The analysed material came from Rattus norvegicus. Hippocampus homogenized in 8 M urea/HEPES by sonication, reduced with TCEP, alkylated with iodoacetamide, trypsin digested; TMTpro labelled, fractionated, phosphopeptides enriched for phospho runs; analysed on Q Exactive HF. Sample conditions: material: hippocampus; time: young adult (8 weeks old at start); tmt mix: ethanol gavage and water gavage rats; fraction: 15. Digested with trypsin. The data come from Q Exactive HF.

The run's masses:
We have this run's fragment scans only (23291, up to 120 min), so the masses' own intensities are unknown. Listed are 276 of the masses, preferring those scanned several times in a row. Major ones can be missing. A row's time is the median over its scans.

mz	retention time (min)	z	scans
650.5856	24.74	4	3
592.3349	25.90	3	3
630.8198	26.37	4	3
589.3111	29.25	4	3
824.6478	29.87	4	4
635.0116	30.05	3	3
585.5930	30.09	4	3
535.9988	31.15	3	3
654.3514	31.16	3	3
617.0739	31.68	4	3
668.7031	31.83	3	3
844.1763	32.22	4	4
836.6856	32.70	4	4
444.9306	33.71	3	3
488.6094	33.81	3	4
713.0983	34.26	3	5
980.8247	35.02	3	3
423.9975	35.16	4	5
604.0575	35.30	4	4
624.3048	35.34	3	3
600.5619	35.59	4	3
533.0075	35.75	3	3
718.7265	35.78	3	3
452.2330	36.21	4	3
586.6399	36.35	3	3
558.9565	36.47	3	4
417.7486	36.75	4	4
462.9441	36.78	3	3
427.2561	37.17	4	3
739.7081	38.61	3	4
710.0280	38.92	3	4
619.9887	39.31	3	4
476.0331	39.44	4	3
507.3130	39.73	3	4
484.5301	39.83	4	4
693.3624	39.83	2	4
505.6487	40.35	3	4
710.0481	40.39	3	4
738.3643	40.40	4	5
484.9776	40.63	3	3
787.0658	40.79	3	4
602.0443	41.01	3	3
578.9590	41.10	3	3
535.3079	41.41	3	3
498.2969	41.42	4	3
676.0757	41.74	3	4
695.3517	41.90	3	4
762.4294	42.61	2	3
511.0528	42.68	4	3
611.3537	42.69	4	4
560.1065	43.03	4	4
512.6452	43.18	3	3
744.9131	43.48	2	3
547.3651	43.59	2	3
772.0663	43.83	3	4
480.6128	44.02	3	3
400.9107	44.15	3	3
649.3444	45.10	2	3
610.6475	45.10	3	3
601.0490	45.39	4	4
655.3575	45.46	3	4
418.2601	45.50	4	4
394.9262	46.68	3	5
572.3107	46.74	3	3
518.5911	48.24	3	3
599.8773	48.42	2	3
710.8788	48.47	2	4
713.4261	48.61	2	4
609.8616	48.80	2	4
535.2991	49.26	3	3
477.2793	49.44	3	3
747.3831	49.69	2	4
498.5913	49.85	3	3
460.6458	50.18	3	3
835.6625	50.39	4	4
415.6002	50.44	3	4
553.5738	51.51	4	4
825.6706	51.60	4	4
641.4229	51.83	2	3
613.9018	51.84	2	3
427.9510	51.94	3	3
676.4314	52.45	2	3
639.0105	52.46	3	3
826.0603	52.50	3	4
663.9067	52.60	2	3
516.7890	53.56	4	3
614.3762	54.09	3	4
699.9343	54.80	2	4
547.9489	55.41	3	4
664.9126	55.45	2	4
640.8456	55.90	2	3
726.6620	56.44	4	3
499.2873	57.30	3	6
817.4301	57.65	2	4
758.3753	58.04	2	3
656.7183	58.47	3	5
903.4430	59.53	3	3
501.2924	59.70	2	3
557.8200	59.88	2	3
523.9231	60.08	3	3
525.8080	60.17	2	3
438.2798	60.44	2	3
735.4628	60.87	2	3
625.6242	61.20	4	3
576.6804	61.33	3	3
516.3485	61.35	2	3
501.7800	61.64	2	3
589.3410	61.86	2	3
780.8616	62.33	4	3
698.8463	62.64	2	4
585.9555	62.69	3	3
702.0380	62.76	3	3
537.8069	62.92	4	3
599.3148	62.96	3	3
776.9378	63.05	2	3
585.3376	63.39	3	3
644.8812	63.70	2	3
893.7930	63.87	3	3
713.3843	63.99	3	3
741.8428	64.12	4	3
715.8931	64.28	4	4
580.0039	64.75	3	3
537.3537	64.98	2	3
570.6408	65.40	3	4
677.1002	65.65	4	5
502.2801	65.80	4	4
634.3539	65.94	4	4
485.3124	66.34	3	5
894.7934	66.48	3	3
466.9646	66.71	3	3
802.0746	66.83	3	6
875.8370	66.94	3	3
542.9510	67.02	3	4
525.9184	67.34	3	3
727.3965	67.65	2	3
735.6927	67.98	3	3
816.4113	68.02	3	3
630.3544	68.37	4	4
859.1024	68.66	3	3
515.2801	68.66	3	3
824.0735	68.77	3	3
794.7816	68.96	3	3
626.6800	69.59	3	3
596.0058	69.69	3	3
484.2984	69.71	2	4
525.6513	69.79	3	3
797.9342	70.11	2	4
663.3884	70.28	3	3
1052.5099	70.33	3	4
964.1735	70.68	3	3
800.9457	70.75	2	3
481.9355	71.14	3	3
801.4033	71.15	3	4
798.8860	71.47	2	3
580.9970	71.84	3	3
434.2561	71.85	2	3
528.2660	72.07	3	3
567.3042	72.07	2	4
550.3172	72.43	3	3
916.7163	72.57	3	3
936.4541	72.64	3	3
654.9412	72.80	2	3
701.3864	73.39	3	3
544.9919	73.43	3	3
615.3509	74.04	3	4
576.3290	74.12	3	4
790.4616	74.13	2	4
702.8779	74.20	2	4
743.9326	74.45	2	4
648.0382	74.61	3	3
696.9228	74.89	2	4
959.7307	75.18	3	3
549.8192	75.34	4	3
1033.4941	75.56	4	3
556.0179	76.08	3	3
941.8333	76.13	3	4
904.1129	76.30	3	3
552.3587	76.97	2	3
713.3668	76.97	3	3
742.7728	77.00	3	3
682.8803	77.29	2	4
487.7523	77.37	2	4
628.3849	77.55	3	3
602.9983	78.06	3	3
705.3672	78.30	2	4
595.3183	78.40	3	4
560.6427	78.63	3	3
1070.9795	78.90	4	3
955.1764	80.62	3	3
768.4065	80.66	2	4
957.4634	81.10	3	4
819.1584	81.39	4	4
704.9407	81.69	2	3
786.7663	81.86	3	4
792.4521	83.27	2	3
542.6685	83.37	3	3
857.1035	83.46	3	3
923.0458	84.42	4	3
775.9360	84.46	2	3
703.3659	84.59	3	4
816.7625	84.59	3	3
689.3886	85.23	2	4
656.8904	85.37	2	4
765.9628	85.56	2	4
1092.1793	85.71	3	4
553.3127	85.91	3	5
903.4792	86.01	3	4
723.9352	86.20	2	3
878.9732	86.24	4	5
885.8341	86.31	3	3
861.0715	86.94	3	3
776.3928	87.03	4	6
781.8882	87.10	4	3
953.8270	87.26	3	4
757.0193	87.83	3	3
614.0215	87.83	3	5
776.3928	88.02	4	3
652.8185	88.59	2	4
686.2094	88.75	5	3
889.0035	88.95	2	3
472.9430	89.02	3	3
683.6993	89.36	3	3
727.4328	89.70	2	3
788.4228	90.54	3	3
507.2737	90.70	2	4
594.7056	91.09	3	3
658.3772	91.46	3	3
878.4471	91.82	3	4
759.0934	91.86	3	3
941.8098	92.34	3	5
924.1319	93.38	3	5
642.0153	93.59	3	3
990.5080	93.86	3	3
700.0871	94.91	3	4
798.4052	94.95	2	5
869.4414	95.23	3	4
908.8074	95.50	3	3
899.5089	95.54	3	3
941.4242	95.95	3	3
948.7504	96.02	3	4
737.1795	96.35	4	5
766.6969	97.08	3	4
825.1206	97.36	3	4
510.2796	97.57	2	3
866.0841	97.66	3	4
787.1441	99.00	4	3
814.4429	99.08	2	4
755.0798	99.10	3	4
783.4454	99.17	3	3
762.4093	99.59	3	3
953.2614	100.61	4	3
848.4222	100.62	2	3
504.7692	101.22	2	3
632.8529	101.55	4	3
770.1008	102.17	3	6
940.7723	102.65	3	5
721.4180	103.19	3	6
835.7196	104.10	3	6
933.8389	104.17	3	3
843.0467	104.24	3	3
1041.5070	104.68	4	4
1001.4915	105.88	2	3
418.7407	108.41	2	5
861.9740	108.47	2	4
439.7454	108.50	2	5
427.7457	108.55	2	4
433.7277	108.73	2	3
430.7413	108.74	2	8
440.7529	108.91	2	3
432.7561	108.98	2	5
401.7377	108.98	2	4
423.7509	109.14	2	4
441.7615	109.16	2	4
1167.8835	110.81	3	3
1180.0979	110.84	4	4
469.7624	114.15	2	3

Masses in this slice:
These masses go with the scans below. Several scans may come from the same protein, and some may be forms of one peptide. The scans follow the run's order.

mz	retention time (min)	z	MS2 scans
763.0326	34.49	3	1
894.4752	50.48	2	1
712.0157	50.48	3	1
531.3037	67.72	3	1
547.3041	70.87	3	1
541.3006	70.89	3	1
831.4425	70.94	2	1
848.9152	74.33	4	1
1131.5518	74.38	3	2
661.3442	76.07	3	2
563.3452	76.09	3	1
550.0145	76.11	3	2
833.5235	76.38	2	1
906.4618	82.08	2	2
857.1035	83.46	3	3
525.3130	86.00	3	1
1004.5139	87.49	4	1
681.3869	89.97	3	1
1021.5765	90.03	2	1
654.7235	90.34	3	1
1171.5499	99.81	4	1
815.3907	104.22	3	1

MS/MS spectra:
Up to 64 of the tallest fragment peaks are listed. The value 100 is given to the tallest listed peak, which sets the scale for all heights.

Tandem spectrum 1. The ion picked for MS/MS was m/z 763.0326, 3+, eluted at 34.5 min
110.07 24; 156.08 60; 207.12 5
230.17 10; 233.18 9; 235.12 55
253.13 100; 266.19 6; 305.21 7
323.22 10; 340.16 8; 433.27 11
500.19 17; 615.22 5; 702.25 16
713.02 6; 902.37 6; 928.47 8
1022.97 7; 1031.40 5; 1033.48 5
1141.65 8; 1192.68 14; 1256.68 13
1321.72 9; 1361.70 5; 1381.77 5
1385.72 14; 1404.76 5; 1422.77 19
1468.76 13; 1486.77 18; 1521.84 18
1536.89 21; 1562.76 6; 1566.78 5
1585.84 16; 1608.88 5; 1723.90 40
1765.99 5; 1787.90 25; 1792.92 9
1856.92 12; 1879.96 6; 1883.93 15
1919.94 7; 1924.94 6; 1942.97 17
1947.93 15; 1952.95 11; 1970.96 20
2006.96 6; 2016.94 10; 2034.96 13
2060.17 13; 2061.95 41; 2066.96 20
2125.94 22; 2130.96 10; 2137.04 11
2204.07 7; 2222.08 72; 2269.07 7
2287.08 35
First choice: (tmtpro)-QM(ox)EK(tmtpro)DETVSDC(cam)SPH
Match confidence: 99%
Fragment ions: 110.07 = imm. H | 156.08 = y1 | 235.12 = y2-18 | 253.13 = y2 | 305.21 = whole tag | 340.16 = y3 | 433.27 = b1 | 500.19 = y4 | 615.22 = y5 | 702.25 = y6 | 902.37 = y8 | 1141.65 = b4 | 1192.68 = b5-64 | 1256.68 = b5 | 1321.72 = b6-64 | 1385.72 = b6 | 1422.77 = b7-64 | 1468.76 = b7-18 | 1486.77 = b7 | 1521.84 = b8-64 | 1585.84 = b8 | 1608.88 = b9-64 | 1723.90 = b10-64 | 1787.90 = b10 | 1883.93 = b11-64 | 1919.94 = a11 | 1947.93 = b11 | 1970.96 = b12-64 | 2006.96 = a12 | 2016.94 = b12-18 | 2034.96 = b12 | 2287.08 = precursor

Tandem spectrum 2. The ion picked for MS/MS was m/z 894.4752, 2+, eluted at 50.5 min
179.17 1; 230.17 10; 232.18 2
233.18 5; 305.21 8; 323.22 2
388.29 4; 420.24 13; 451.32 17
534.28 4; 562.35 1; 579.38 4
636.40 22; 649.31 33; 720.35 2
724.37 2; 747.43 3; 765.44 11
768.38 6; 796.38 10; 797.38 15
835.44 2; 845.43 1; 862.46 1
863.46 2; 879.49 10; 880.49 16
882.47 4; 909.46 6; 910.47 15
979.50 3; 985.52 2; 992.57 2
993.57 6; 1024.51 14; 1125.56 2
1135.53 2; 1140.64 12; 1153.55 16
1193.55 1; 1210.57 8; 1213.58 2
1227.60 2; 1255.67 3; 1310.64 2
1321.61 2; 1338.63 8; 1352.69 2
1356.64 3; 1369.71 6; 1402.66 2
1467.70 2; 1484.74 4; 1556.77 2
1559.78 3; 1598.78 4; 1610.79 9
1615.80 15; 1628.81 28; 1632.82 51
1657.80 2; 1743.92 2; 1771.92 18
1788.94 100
First choice: (tmtpro)-DNDFLNEGQK(tmtpro)
Match confidence: 90%
Not ruled out: (tmtpro)-DNDFINEGQK(tmtpro) (10%)
Fragment ions for the first candidate: 305.21 = whole tag | 420.24 = b1 | 451.32 = y1 | 534.28 = b2 | 562.35 = y2-17 | 579.38 = y2 | 636.40 = y3 | 649.31 = b3 | 747.43 = y4-18 | 765.44 = y4 | 768.38 = a4 | 796.38 = b4 | 862.46 = y5-17 | 879.49 = y5 | 909.46 = b5 | 992.57 = y6 | 1135.53 = b7-17

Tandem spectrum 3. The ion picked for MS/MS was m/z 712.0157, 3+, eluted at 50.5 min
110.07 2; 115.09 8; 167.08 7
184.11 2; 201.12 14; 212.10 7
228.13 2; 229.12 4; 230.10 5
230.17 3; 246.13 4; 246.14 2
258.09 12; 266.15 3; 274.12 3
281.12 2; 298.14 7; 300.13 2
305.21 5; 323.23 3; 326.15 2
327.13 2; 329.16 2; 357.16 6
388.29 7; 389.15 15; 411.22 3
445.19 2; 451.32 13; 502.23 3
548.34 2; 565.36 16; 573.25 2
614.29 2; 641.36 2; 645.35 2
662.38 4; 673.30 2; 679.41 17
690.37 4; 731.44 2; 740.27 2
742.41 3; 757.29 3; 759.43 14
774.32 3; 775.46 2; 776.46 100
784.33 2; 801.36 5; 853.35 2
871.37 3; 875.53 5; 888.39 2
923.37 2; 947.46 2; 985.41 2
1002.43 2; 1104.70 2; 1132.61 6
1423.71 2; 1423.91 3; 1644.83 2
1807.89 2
First choice: DIC(cam)IGNQSNPC(cam)VPNNK(tmtpro)
Match confidence: 99%
Fragment ions: 184.11 = int(NP-28) | 201.12 = a2 | 212.10 = int(NP) | 229.12 = b2 | 230.10 = int(PC(cam)-28) | 246.13 = int(IC(cam)-28) | 258.09 = int(PC(cam)) | 274.12 = int(IC(cam)) | 300.13 = int(GNQ) | 305.21 = whole tag | 326.15 = int(PNN) | 357.16 = int(PC(cam)V) | 389.15 = b3 | 445.19 = int(C(cam)IGN) | 451.32 = y1 | 502.23 = b4 | 548.34 = y2-17 | 565.36 = y2 | 662.38 = y3-17 | 673.30 = b6 | 679.41 = y3 | 759.43 = y4-17 | 776.46 = y4 | 784.33 = b7-17 | 801.36 = b7 | 875.53 = y5 | 888.39 = b8 | 985.41 = b9-17 | 1002.43 = b9 | 1132.61 = y7

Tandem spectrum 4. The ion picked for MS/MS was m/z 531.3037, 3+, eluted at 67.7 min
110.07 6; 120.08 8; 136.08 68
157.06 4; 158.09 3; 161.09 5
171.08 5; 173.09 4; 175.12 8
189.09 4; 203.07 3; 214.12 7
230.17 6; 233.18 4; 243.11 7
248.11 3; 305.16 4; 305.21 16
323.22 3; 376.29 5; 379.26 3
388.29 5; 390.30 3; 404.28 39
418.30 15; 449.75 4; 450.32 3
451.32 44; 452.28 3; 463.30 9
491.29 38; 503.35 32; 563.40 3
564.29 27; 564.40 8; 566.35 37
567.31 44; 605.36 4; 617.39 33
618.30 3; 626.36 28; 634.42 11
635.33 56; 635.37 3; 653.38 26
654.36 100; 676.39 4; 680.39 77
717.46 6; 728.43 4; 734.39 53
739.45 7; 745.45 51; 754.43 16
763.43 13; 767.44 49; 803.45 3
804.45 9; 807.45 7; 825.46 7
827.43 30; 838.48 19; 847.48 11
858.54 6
First choice: (tmtpro)-WYLATSDK(tmtpro)
Match confidence: 99%
Fragment ions: 136.08 = imm. Y | 161.09 = int(TS-28) | 171.08 = int(TS-18) | 173.09 = int(AT) | 189.09 = int(TS) | 203.07 = int(SD) | 305.21 = whole tag | 451.32 = y1 | 463.30 = a1 | 491.29 = b1 | 566.35 = y2 | 626.36 = a2 | 635.37 = y3-18 | 653.38 = y3 | 654.36 = b2 | 739.45 = a3 | 754.43 = y4 | 767.44 = b3 | 807.45 = y5-18 | 825.46 = y5 | 838.48 = b4

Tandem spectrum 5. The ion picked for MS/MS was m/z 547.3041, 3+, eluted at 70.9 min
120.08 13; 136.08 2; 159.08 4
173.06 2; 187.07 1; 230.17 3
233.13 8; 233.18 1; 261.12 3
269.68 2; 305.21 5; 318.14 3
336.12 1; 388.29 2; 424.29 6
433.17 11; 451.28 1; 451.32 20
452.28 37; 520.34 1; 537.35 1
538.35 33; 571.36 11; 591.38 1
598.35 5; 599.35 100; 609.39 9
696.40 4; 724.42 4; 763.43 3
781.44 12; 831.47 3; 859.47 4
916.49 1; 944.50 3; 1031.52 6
First choice: (tmtpro)-FFPYGDASK(tmtpro)
Match confidence: 99%
Fragment ions: 120.08 = imm. F | 136.08 = imm. Y | 159.08 = int(AS) | 173.06 = int(GD) | 187.07 = int(DA) | 233.13 = int(PY-28) | 261.12 = int(PY) | 269.68 = y2^2 | 305.21 = whole tag | 318.14 = int(PYG) | 336.12 = int(YGD) | 424.29 = a1 | 433.17 = int(PYGD) | 451.32 = y1 | 452.28 = b1 | 520.34 = y2-18 | 538.35 = y2 | 571.36 = a2 | 591.38 = y3-18 | 599.35 = b2 | 609.39 = y3 | 696.40 = b3 | 724.42 = y4 | 763.43 = y5-18 | 781.44 = y5 | 831.47 = a4 | 859.47 = b4 | 916.49 = b5 | 944.50 = y6 | 1031.52 = b6

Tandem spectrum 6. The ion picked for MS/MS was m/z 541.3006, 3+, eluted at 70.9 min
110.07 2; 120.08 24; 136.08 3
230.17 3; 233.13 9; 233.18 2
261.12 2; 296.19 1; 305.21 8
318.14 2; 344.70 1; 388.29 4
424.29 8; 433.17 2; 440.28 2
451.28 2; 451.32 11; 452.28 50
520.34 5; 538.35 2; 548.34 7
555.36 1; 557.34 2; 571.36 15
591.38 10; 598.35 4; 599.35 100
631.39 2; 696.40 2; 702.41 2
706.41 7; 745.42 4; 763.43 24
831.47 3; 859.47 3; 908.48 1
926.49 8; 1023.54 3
Relative to scan 5, the neutral mass is about 18.01 Da lighter. Shared peaks include that scan's b1, b2, b3, b4 and y1. Moved by the same mass: scan 5's y2 to 520.34, y3 to 591.38, y4 to 706.41, y5 to 763.43, y6 to 926.49.
First choice: (tmtpro)-FFPYGDAS(-h2o)K(tmtpro)
Match confidence: 85%
Fragment ions: 120.08 = imm. F | 136.08 = imm. Y | 233.13 = int(PY-28) | 261.12 = int(PY) | 296.19 = y3^2 | 305.21 = whole tag | 318.14 = int(PYG) | 344.70 = y4-18^2 | 424.29 = a1 | 433.17 = int(PYGD) | 451.32 = y1 | 452.28 = b1 | 520.34 = y2 | 571.36 = a2 | 591.38 = y3 | 599.35 = b2 | 696.40 = b3 | 706.41 = y4 | 745.42 = y5-18 | 763.43 = y5 | 831.47 = a4 | 859.47 = b4 | 908.48 = y6-18 | 926.49 = y6 | 1023.54 = y7

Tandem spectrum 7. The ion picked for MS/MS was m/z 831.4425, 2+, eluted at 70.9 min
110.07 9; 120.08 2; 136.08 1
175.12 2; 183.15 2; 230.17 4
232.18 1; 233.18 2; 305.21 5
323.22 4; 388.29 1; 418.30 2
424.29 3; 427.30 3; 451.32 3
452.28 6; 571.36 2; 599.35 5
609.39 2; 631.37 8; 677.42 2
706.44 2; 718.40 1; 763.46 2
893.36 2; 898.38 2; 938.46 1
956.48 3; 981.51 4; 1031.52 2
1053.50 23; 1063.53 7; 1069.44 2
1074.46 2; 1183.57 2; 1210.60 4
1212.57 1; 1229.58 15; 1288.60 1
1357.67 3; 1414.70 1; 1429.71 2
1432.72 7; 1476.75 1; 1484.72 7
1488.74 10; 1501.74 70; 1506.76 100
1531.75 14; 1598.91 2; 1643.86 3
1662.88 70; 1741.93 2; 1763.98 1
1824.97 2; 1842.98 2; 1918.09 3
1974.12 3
First choice: (tmtpro)-FFPYGDASK(tmtpro) and a sodium ion in place of a proton (+21.982 Da), position not fixed by the fragments
Match confidence: 40%
Fragment ions: 120.08 = imm. F | 136.08 = imm. Y | 305.21 = whole tag | 424.29 = a1 | 451.32 = y1 | 452.28 = b1 | 571.36 = a2 | 599.35 = b2 | 609.39 = y3 | 1053.50 = b6 | 1063.53 = y7 | 1210.60 = y8

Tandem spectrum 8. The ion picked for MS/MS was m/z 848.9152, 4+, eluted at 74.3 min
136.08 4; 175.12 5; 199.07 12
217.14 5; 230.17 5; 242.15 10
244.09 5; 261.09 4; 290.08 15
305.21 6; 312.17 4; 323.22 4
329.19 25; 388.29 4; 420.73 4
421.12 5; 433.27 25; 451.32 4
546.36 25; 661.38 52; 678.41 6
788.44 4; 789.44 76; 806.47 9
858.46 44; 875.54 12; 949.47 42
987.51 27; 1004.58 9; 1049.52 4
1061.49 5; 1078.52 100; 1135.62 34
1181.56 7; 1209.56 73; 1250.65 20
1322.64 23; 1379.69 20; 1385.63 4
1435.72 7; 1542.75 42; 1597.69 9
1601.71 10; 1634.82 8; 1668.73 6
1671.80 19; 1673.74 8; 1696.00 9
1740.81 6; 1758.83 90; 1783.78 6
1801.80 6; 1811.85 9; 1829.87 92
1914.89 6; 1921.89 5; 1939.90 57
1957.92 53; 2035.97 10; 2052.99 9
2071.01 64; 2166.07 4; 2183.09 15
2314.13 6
First choice: (tmtpro)-QLDQC(cam)EMILQASEYEDMENK(tmtpro)PGR
Match confidence: 99%
Fragment ions: 136.08 = imm. Y | 175.12 = y1 | 242.15 = int(LQ) | 244.09 = int(DQ) | 290.08 = int(C(cam)E) | 305.21 = whole tag | 312.17 = y3-17 | 329.19 = y3 | 421.12 = int(C(cam)EM) | 433.27 = b1 | 546.36 = b2 | 661.38 = b3 | 789.44 = b4 | 875.54 = y5 | 949.47 = b5 | 1004.58 = y6 | 1061.49 = b6-17 | 1078.52 = b6 | 1135.62 = y7 | 1181.56 = a7 | 1209.56 = b7 | 1250.65 = y8 | 1322.64 = b8 | 1379.69 = y9 | 1435.72 = b9 | 1542.75 = y10 | 1634.82 = b11 | 1671.80 = y11 | 1740.81 = y12-18 | 1758.83 = y12 | 1811.85 = y13-18 | 1829.87 = y13 | 1939.90 = y14-18 | 1957.92 = y14 | 2052.99 = y15-18 | 2071.01 = y15 | 2166.07 = y16-18

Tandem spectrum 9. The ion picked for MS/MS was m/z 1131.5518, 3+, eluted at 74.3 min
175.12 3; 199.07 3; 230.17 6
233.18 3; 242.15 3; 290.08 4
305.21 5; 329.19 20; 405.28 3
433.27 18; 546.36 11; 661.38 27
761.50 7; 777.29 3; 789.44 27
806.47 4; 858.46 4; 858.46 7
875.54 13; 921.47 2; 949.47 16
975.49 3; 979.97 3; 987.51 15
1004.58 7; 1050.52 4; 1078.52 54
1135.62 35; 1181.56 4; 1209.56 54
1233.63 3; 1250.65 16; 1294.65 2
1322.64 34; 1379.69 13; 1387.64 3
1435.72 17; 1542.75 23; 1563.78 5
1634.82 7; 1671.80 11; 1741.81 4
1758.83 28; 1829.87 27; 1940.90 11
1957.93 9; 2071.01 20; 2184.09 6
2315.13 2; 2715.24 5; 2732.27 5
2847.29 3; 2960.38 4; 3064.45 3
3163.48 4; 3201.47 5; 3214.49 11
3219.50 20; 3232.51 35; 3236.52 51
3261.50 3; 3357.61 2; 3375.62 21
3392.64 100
The same neutral mass as scan 8, in a different charge state and at about the same time. Recurring here: that scan's y8, y9, y10, y11, y12, y13, y14 and y15.
First choice: (tmtpro)-QLDQC(cam)EMILQASEYEDMENK(tmtpro)PGR
Match confidence: 99%
Fragment ions: 175.12 = y1 | 242.15 = int(LQ) | 290.08 = int(C(cam)E) | 305.21 = whole tag | 329.19 = y3 | 405.28 = a1 | 433.27 = b1 | 546.36 = b2 | 661.38 = b3 | 761.50 = y4 | 789.44 = b4 | 875.54 = y5 | 921.47 = a5 | 949.47 = b5 | 1004.58 = y6 | 1050.52 = a6 | 1078.52 = b6 | 1135.62 = y7 | 1181.56 = a7 | 1209.56 = b7 | 1233.63 = y8-17 | 1250.65 = y8 | 1294.65 = a8 | 1322.64 = b8 | 1379.69 = y9 | 1435.72 = b9 | 1542.75 = y10 | 1563.78 = b10 | 1634.82 = b11 | 1671.80 = y11 | 1741.81 = y12-17 | 1758.83 = y12 | 1829.87 = y13 | 1940.90 = y14-17 | 1957.93 = y14 | 2071.01 = y15 | 2184.09 = y16 | 2315.13 = y17 | 2715.24 = y20-17 | 2732.27 = y20 | 2847.29 = y21 | 2960.38 = y22 | 3064.45 = b20 | 3392.64 = precursor

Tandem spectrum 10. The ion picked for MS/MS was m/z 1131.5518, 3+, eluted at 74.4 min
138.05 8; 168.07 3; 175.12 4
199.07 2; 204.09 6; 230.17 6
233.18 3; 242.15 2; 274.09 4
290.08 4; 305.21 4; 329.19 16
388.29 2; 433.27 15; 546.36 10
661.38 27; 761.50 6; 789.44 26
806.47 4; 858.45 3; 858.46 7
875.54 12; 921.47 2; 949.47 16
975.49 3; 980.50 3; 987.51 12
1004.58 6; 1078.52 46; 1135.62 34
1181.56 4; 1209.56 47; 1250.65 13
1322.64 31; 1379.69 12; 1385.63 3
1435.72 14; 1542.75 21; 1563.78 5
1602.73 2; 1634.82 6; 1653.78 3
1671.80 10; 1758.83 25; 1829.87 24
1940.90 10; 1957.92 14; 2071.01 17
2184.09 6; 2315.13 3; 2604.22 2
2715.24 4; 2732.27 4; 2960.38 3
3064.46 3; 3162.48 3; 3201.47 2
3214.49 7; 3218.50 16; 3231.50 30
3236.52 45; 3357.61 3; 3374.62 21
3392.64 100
Same precursor as scan 9 and at about the same time. Recurring here: scan 9's y12, y13, y14, y15, y16, y17, y20 and y22.
First choice: (tmtpro)-QLDQC(cam)EMILQASEYEDMENK(tmtpro)PGR
Match confidence: 99%
Fragment ions: 175.12 = y1 | 242.15 = int(LQ) | 290.08 = int(C(cam)E) | 305.21 = whole tag | 329.19 = y3 | 433.27 = b1 | 546.36 = b2 | 661.38 = b3 | 761.50 = y4 | 789.44 = b4 | 875.54 = y5 | 921.47 = a5 | 949.47 = b5 | 1004.58 = y6 | 1078.52 = b6 | 1135.62 = y7 | 1181.56 = a7 | 1209.56 = b7 | 1250.65 = y8 | 1322.64 = b8 | 1379.69 = y9 | 1435.72 = b9 | 1542.75 = y10 | 1563.78 = b10 | 1634.82 = b11 | 1653.78 = y11-18 | 1671.80 = y11 | 1758.83 = y12 | 1829.87 = y13 | 1940.90 = y14-17 | 1957.92 = y14 | 2071.01 = y15 | 2184.09 = y16 | 2315.13 = y17 | 2604.22 = y19 | 2715.24 = y20-17 | 2732.27 = y20 | 2960.38 = y22 | 3064.46 = b20 | 3392.64 = precursor

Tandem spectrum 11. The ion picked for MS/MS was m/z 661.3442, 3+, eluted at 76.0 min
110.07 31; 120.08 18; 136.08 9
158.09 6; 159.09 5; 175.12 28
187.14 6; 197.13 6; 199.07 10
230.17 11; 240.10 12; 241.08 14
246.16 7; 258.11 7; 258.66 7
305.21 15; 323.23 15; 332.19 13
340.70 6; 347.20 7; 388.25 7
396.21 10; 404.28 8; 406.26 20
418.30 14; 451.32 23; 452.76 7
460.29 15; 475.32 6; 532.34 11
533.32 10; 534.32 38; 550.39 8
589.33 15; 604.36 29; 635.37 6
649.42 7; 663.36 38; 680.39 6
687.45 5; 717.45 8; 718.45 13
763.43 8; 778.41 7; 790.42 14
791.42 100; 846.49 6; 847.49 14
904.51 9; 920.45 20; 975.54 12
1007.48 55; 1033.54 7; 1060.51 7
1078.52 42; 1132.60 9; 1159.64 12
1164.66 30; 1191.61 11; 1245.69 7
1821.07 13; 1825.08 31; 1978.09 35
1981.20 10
First choice: (tmtpro)-TQEQLASEMAELTAR
Match confidence: 98%
Fragment ions: 158.09 = y1-17 | 175.12 = y1 | 240.10 = int(QE-18) | 246.16 = y2 | 258.11 = int(QE) | 305.21 = whole tag | 347.20 = y3 | 406.26 = b1 | 460.29 = y4 | 534.32 = b2 | 589.33 = y5 | 635.37 = a3 | 663.36 = b3 | 763.43 = a4 | 791.42 = b4 | 904.51 = b5 | 920.45 = y8 | 975.54 = b6 | 1007.48 = y9 | 1060.51 = y10-18 | 1078.52 = y10

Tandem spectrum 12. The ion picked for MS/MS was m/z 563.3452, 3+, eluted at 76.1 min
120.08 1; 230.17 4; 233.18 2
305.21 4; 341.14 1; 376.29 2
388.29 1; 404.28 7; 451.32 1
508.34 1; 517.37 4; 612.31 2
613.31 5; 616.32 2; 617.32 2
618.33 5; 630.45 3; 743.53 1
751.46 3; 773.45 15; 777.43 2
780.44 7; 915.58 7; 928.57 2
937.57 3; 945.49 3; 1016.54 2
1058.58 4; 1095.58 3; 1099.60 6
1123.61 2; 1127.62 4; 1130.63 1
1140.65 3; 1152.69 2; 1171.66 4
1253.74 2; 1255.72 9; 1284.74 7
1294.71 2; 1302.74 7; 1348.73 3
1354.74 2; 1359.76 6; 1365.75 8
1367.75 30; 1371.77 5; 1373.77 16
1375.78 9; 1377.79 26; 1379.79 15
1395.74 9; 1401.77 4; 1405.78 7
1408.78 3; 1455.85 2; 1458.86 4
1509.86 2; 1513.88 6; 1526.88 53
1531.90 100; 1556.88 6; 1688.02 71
First choice: (tmtpro)-VIILGDSGVGK(tmtpro) plus a sodium ion in place of a proton (+21.982 Da), site not determined
Match confidence: 40%
Fragment ions: 305.21 = whole tag | 376.29 = a1 | 404.28 = b1 | 451.32 = y1 | 508.34 = y2 | 517.37 = b2 | 630.45 = b3 | 743.53 = b4 | 751.46 = y5 | 937.57 = b6 | 945.49 = y7 | 1058.58 = y8 | 1171.66 = y9 | 1284.74 = y10 | 1688.02 = precursor

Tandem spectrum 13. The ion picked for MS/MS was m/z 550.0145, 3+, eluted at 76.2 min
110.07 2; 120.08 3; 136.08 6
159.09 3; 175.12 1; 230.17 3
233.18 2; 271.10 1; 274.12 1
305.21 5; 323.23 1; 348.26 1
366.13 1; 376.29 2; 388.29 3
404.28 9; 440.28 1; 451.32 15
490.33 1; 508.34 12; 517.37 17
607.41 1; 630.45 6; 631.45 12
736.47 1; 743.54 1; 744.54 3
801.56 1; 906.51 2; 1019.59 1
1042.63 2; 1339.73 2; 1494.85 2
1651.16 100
First choice: (tmtpro)-VIILGDS(-h2o)GVGK(tmtpro)
Match confidence: 55%
Not ruled out: (tmtpro)-VIILGD(-h2o)SGVGK(tmtpro) (35%)
Fragment ions for the first candidate: 305.21 = whole tag | 376.29 = a1 | 404.28 = b1 | 451.32 = y1 | 490.33 = y2-18 | 508.34 = y2 | 517.37 = b2 | 607.41 = y3 | 630.45 = b3 | 743.54 = b4

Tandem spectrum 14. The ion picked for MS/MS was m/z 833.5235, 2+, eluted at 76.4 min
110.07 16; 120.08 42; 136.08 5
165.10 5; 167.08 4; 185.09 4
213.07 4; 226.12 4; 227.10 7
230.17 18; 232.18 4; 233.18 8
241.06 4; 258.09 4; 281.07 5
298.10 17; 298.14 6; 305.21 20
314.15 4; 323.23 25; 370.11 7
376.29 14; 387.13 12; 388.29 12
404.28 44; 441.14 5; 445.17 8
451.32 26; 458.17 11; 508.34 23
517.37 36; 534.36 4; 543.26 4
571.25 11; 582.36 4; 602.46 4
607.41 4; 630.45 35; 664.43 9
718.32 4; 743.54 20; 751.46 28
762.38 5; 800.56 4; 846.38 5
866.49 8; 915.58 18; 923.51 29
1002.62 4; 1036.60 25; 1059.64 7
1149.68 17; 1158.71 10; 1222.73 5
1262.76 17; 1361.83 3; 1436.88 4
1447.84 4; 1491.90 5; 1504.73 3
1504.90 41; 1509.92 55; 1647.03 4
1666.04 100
First choice: (tmtpro)-VIILGDSGVGK(tmtpro)
Match confidence: 99%
Fragment ions: 305.21 = whole tag | 376.29 = a1 | 404.28 = b1 | 451.32 = y1 | 508.34 = y2 | 517.37 = b2 | 602.46 = a3 | 607.41 = y3 | 630.45 = b3 | 664.43 = y4 | 743.54 = b4 | 751.46 = y5 | 800.56 = b5 | 866.49 = y6 | 915.58 = b6 | 923.51 = y7 | 1002.62 = b7 | 1036.60 = y8 | 1059.64 = b8 | 1149.68 = y9 | 1158.71 = b9 | 1262.76 = y10 | 1666.04 = precursor

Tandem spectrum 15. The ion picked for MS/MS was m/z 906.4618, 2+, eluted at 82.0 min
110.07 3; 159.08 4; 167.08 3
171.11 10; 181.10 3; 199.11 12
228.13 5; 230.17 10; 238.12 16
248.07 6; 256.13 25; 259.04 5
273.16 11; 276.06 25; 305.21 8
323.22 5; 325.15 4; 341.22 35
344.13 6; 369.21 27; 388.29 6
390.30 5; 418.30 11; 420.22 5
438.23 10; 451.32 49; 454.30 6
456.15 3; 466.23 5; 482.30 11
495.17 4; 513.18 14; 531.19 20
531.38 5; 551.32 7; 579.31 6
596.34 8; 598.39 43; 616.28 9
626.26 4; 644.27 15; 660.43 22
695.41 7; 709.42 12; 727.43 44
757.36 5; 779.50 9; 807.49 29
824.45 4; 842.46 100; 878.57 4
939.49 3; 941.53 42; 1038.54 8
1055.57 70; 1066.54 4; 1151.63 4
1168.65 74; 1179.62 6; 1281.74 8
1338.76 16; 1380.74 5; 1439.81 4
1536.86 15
First choice: DC(cam)PTGILNVDEFK(tmtpro)
Match confidence: 99%
Fragment ions: 159.08 = int(TG) | 171.11 = int(GI) | 181.10 = int(PT-18) | 199.11 = int(PT) | 228.13 = int(LN) | 238.12 = int(PTG-18) | 248.07 = a2 | 256.13 = int(PTG) | 276.06 = b2 | 305.21 = whole tag | 341.22 = int(ILN) | 369.21 = int(PTGI) | 451.32 = y1 | 456.15 = b4-18 | 482.30 = int(PTGIL) | 513.18 = b5-18 | 531.19 = b5 | 596.34 = int(PTGILN) | 598.39 = y2 | 616.28 = a6 | 626.26 = b6-18 | 644.27 = b6 | 709.42 = y3-18 | 727.43 = y3 | 757.36 = b7 | 824.45 = y4-18 | 842.46 = y4 | 941.53 = y5 | 1038.54 = y6-17 | 1055.57 = y6 | 1151.63 = y7-17 | 1168.65 = y7 | 1281.74 = y8 | 1338.76 = y9 | 1439.81 = y10 | 1536.86 = y11

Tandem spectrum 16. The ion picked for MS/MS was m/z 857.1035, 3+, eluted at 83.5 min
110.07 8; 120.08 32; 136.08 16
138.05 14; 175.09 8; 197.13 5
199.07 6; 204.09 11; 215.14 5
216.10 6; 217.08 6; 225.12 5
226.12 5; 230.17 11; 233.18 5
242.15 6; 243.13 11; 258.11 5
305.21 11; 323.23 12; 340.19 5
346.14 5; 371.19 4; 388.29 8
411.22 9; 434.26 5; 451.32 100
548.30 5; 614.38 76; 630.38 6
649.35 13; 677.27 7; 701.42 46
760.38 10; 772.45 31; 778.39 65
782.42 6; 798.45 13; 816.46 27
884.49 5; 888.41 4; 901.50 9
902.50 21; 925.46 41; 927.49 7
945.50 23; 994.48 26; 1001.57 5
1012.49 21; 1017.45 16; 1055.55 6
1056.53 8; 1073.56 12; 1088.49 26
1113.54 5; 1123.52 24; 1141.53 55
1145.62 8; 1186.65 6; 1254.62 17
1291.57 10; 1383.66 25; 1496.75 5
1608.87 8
First choice: (tmtpro)-ENTEFSELELQEW(ox)YK(tmtpro)
Match confidence: 75%
Fragment ions: 120.08 = imm. F | 136.08 = imm. Y | 199.07 = int(SE-18) | 215.14 = int(EL-28) | 216.10 = int(NT) | 217.08 = int(SE) | 225.12 = int(EL-18) | 242.15 = int(LQ) | 243.13 = int(EL) | 258.11 = int(QE) | 305.21 = whole tag | 371.19 = int(ELQ) | 434.26 = b1 | 451.32 = y1 | 548.30 = b2 | 614.38 = y2 | 649.35 = b3 | 760.38 = b4-18 | 778.39 = b4 | 798.45 = y3-18 | 816.46 = y3 | 925.46 = b5 | 927.49 = y4-18 | 945.50 = y4 | 994.48 = b6-18 | 1012.49 = b6 | 1055.55 = y5-18 | 1056.53 = y5-17 | 1073.56 = y5 | 1113.54 = a7 | 1123.52 = b7-18 | 1141.53 = b7 | 1186.65 = y6 | 1254.62 = b8 | 1383.66 = b9 | 1496.75 = b10

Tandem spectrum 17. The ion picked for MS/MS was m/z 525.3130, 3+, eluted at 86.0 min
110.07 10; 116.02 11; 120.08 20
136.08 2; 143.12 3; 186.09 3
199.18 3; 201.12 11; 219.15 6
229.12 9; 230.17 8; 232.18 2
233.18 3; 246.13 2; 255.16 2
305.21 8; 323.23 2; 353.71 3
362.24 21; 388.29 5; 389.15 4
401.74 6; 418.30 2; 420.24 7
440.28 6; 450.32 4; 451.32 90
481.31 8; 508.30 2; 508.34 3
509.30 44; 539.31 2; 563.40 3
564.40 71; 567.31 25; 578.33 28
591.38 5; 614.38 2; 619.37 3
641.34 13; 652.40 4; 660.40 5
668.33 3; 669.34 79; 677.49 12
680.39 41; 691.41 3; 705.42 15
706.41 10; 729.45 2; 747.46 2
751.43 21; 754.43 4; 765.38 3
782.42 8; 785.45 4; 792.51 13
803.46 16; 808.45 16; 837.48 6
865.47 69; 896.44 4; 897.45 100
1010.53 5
First choice: (tmtpro)-GFC(cam)IDILK(tmtpro)
Match confidence: 99%
Fragment ions: 120.08 = imm. F | 201.12 = int(ID-28) | 229.12 = int(ID) | 305.21 = whole tag | 362.24 = b1 | 389.15 = int(C(cam)ID) | 451.32 = y1 | 481.31 = a2 | 509.30 = b2 | 564.40 = y2 | 641.34 = a3 | 669.34 = b3 | 677.49 = y3 | 754.43 = a4 | 782.42 = b4 | 792.51 = y4 | 897.45 = b5 | 1010.53 = b6

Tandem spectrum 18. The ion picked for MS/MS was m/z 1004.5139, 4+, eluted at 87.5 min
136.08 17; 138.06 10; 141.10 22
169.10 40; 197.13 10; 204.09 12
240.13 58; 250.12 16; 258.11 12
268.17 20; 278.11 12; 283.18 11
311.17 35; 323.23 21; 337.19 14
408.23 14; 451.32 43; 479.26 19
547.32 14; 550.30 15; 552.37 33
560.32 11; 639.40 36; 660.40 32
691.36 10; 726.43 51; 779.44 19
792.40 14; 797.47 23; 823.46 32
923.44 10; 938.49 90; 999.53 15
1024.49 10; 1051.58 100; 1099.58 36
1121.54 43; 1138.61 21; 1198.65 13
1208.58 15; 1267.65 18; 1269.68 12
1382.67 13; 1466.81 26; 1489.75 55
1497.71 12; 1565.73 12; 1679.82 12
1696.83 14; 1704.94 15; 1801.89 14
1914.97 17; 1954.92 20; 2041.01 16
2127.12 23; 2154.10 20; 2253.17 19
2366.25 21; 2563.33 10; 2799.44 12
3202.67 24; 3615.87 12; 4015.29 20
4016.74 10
First choice: (tmtpro)-AGNLYDISEDN(deam)SLQELDQPAAPVAVTSNASSTK(tmtpro)
Match confidence: 75%
Not ruled out: (tmtpro)-AGNLYDISEDNSLQ(deam)ELDQPAAPVAVTSNASSTK(tmtpro) (10%)
Fragment ions for the first candidate: 136.08 = imm. Y | 141.10 = int(PA-28) | 169.10 = int(PA) | 197.13 = int(PV) | 240.13 = int(PAA) | 258.11 = int(QE) | 268.17 = int(APV) | 337.19 = int(PAAP) | 451.32 = y1 | 547.32 = b3 | 550.30 = y8^2 | 552.37 = y2 | 639.40 = y3 | 660.40 = b4 | 726.43 = y4 | 797.47 = y5 | 823.46 = b5 | 938.49 = b6 | 1051.58 = b7 | 1099.58 = y8 | 1138.61 = b8 | 1198.65 = y9 | 1267.65 = b9 | 1382.67 = b10 | 1497.71 = b11 | 1679.82 = b13-18 | 1704.94 = y15 | 1954.92 = b15

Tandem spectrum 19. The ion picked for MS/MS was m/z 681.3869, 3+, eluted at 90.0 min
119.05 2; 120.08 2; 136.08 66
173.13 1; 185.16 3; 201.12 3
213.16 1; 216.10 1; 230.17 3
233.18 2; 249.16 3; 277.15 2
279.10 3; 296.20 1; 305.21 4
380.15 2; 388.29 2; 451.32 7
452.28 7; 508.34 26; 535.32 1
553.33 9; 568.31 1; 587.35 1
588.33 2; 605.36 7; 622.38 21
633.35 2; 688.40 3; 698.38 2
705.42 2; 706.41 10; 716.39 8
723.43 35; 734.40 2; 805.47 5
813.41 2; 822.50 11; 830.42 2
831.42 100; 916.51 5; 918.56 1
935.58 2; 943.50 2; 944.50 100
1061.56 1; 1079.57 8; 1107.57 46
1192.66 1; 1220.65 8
First choice: (tmtpro)-FTYDLYLVTNGK(tmtpro)
Match confidence: 99%
Fragment ions: 120.08 = imm. F | 136.08 = imm. Y | 173.13 = int(VT-28) | 185.16 = int(LV-28) | 201.12 = int(VT) | 213.16 = int(LV) | 216.10 = int(TN) | 249.16 = int(LY-28) | 277.15 = int(LY) | 279.10 = int(YD) | 305.21 = whole tag | 380.15 = int(TYD) | 451.32 = y1 | 452.28 = b1 | 508.34 = y2 | 535.32 = b2-18 | 553.33 = b2 | 605.36 = y3-17 | 622.38 = y3 | 688.40 = a3 | 698.38 = b3-18 | 705.42 = y4-18 | 706.41 = y4-17 | 716.39 = b3 | 723.43 = y4 | 805.47 = y5-17 | 813.41 = b4-18 | 822.50 = y5 | 831.42 = b4 | 916.51 = a5 | 918.56 = y6-17 | 935.58 = y6 | 944.50 = b5 | 1079.57 = a6 | 1107.57 = b6 | 1192.66 = a7 | 1220.65 = b7

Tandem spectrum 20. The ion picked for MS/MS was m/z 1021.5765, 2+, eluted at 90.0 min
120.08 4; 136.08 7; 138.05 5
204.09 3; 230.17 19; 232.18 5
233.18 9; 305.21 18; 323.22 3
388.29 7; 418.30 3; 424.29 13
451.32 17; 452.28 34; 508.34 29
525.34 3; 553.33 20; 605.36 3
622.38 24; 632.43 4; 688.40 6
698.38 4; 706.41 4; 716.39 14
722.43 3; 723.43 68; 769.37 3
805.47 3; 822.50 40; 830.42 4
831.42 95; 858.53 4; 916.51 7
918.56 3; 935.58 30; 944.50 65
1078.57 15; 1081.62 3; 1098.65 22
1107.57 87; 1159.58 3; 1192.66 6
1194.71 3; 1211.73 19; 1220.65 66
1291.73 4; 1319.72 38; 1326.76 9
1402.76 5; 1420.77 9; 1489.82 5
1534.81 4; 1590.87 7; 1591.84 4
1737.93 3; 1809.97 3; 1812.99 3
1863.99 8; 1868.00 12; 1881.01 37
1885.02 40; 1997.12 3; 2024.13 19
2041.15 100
The same neutral mass as scan 19, in a different charge state and at about the same time. The peaks in common include that scan's b6, b7, y1, y2, y3, y4, y5 and y6.
First choice: (tmtpro)-FTYDLYLVTNGK(tmtpro)
Match confidence: 99%
Fragment ions: 120.08 = imm. F | 136.08 = imm. Y | 305.21 = whole tag | 424.29 = a1 | 451.32 = y1 | 452.28 = b1 | 508.34 = y2 | 525.34 = a2 | 553.33 = b2 | 605.36 = y3-17 | 622.38 = y3 | 688.40 = a3 | 698.38 = b3-18 | 706.41 = y4-17 | 716.39 = b3 | 723.43 = y4 | 805.47 = y5-17 | 822.50 = y5 | 831.42 = b4 | 916.51 = a5 | 918.56 = y6-17 | 935.58 = y6 | 944.50 = b5 | 1081.62 = y7-17 | 1098.65 = y7 | 1107.57 = b6 | 1192.66 = a7 | 1194.71 = y8-17 | 1211.73 = y8 | 1220.65 = b7 | 1291.73 = a8 | 1319.72 = b8 | 1326.76 = y9 | 1402.76 = b9-18 | 1420.77 = b9 | 1489.82 = y10 | 1534.81 = b10 | 1590.87 = y11 | 1591.84 = b11

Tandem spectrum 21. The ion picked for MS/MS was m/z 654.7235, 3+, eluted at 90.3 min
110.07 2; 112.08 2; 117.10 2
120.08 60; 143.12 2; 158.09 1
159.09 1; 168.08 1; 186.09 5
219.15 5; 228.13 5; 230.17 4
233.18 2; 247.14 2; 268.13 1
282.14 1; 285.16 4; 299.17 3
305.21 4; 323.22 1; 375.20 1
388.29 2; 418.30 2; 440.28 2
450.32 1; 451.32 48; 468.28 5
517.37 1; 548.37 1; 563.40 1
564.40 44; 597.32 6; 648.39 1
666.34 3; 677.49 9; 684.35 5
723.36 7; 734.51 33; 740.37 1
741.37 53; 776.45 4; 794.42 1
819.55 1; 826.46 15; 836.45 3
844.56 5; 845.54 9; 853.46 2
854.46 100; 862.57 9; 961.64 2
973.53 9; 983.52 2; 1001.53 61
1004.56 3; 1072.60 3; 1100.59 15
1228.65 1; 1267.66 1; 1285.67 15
First choice: (tmtpro)-YESGLFVQGLLK(tmtpro)
Match confidence: 99%
Fragment ions: 120.08 = imm. F | 158.09 = int(QG-28) | 186.09 = int(QG) | 219.15 = int(FV-28) | 228.13 = int(VQ) | 247.14 = int(FV) | 285.16 = int(VQG) | 299.17 = int(QGL) | 305.21 = whole tag | 375.20 = int(FVQ) | 440.28 = a1 | 451.32 = y1 | 468.28 = b1 | 564.40 = y2 | 597.32 = b2 | 666.34 = b3-18 | 677.49 = y3 | 684.35 = b3 | 723.36 = b4-18 | 734.51 = y4 | 741.37 = b4 | 826.46 = a5 | 836.45 = b5-18 | 845.54 = y5-17 | 854.46 = b5 | 862.57 = y5 | 961.64 = y6 | 973.53 = a6 | 983.52 = b6-18 | 1001.53 = b6 | 1072.60 = a7 | 1100.59 = b7 | 1228.65 = b8 | 1267.66 = b9-18 | 1285.67 = b9

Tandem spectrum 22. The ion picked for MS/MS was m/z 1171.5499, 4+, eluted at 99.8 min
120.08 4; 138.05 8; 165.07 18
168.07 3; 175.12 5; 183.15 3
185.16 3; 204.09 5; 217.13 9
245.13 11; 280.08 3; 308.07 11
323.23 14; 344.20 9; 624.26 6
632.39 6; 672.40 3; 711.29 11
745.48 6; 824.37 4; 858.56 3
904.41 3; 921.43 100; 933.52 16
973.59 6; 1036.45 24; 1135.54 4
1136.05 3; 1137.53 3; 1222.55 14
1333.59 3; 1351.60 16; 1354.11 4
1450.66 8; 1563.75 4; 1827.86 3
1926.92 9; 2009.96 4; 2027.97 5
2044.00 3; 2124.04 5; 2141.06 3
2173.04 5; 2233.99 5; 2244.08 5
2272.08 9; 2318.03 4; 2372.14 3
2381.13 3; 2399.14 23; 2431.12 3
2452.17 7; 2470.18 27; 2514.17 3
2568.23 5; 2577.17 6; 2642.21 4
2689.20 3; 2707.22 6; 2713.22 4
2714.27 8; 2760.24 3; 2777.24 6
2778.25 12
First choice: (tmtpro)-M(ox)C(cam)PETEEQEDDHLSIVTLEEAPFVIVESVDPLSGTC(cam)MR
Match confidence: 90%
Fragment ions: 120.08 = imm. F | 175.12 = y1 | 217.13 = int(PF-28) | 245.13 = int(PF) | 344.20 = int(PFV) | 624.26 = y5 | 711.29 = y6 | 824.37 = y7 | 904.41 = y8-17 | 921.43 = y8 | 1036.45 = y9 | 1222.55 = y11 | 1333.59 = y12-18 | 1351.60 = y12 | 1450.66 = y13 | 1563.75 = y14 | 2233.99 = b16 | 2318.03 = b17-17 | 2577.17 = b19 | 2642.21 = b20-64 | 2689.20 = b20-17 | 2760.24 = b21-17 | 2777.24 = b21 | 2778.25 = b21+i

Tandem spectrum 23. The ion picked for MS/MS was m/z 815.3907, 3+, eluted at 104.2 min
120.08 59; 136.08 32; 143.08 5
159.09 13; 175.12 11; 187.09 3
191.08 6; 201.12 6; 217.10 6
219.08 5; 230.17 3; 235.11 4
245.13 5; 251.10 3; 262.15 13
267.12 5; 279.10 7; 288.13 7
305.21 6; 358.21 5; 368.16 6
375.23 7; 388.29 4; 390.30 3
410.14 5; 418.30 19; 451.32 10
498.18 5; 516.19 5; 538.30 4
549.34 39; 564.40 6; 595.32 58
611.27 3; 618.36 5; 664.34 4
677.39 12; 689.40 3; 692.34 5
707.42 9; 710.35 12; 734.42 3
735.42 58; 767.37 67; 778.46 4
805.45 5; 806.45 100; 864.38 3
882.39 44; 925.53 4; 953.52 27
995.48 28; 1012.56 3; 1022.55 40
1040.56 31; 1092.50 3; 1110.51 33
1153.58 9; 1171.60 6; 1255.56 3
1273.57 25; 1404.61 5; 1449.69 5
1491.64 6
First choice: (tmtpro)-LMWAFSMYDLDGN(deam)GYISR
Match confidence: 99%
Fragment ions: 120.08 = imm. F | 136.08 = imm. Y | 159.09 = imm. W | 175.12 = y1 | 191.08 = int(SM-28) | 201.12 = int(IS) | 217.10 = int(FS-18) | 219.08 = int(SM) | 235.11 = int(FS) | 245.13 = y2-17 | 251.10 = int(YD-28) | 262.15 = y2 | 279.10 = int(YD) | 305.21 = whole tag | 358.21 = y3-17 | 375.23 = y3 | 390.30 = a1 | 410.14 = int(MYD) | 418.30 = b1 | 538.30 = y4 | 549.34 = b2 | 595.32 = y5 | 692.34 = y6-18 | 707.42 = a3 | 710.35 = y6 | 735.42 = b3 | 767.37 = y7 | 778.46 = a4 | 806.45 = b4 | 864.38 = y8-18 | 882.39 = y8 | 925.53 = a5 | 953.52 = b5 | 995.48 = y9 | 1012.56 = a6 | 1022.55 = b6-18 | 1040.56 = b6 | 1092.50 = y10-18 | 1110.51 = y10 | 1153.58 = b7-18 | 1171.60 = b7 | 1255.56 = y11-18 | 1273.57 = y11 | 1404.61 = y12 | 1449.69 = b9 | 1491.64 = y13

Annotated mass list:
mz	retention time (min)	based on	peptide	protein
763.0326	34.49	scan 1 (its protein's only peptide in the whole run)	(tmtpro)-QM(ox)EK(tmtpro)DETVSDC(cam)SPH	Capzb (rests on one peptide)
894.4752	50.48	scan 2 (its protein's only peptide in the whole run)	(tmtpro)-DNDFLNEGQK(tmtpro)	Pip4k2b (or a close relative) (rests on one peptide)
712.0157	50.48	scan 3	DIC(cam)IGNQSNPC(cam)VPNNK(tmtpro)	Grin2b
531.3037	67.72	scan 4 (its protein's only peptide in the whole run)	(tmtpro)-WYLATSDK(tmtpro)	Ap1s1 (rests on one peptide)
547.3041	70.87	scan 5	(tmtpro)-FFPYGDASK(tmtpro)	Hpca (or a close relative)
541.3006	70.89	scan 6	(tmtpro)-FFPYGDAS(-h2o)K(tmtpro)	Hpca (or a close relative)
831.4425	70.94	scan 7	(tmtpro)-FFPYGDASK(tmtpro) and a sodium ion in place of a proton (+21.982 Da), position not fixed by the fragments (only a guess)	Hpca (or a close relative), if the peptide is right
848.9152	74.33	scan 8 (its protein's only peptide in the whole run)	(tmtpro)-QLDQC(cam)EMILQASEYEDMENK(tmtpro)PGR	Hddc2 (rests on one peptide)
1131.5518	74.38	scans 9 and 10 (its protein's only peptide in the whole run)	(tmtpro)-QLDQC(cam)EMILQASEYEDMENK(tmtpro)PGR	Hddc2 (rests on one peptide)
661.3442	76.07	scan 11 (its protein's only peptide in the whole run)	(tmtpro)-TQEQLASEMAELTAR	Msn (rests on one peptide)
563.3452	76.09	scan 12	(tmtpro)-VIILGDSGVGK(tmtpro) with a sodium ion in place of a proton (+21.982 Da); the site is not settled (only a guess)	Rab7a, if the peptide is right
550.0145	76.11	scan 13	(tmtpro)-VIILGDS(-h2o)GVGK(tmtpro) (site uncertain)	Rab7a
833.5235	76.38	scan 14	(tmtpro)-VIILGDSGVGK(tmtpro)	Rab7a
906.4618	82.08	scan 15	DC(cam)PTGILNVDEFK(tmtpro)	Hpca
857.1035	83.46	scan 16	(tmtpro)-ENTEFSELELQEW(ox)YK(tmtpro) (uncertain)	Hpca, if the peptide is right
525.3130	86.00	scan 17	(tmtpro)-GFC(cam)IDILK(tmtpro)	Grin2b (or a close relative)
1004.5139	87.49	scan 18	(tmtpro)-AGNLYDISEDN(deam)SLQELDQPAAPVAVTSNASSTK(tmtpro) (uncertain)	Grin2b
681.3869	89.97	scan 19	(tmtpro)-FTYDLYLVTNGK(tmtpro)	Grin2b (or a close relative)
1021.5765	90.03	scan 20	(tmtpro)-FTYDLYLVTNGK(tmtpro)	Grin2b (or a close relative)
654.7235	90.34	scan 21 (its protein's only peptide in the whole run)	(tmtpro)-YESGLFVQGLLK(tmtpro)	C9orf72 (rests on one peptide)
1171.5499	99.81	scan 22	(tmtpro)-M(ox)C(cam)PETEEQEDDHLSIVTLEEAPFVIVESVDPLSGTC(cam)MR	Grin2b
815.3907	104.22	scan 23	(tmtpro)-LMWAFSMYDLDGN(deam)GYISR	Hpca

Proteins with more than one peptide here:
- Scans 3, 17, 18, 19, 20 and 22: 5 peptides of Glutamate receptor ionotropic, NMDA 2B (Grin2b, Q00960). These scans cover residues 394-431, 459-466, 474-485, 1248-1280 and 1443-1458 of its 1482 residues. 2 of the peptides could also come from a close relative.
- Scans 5, 6, 15 and 23: 3 peptides of Neuron-specific calcium-binding protein hippocalcin (Hpca, P84076). These scans cover residues 37-49, 55-63 and 101-118 of its 193 residues. 1 of the peptides could also come from a close relative. Scans 7 and 16 may belong here too.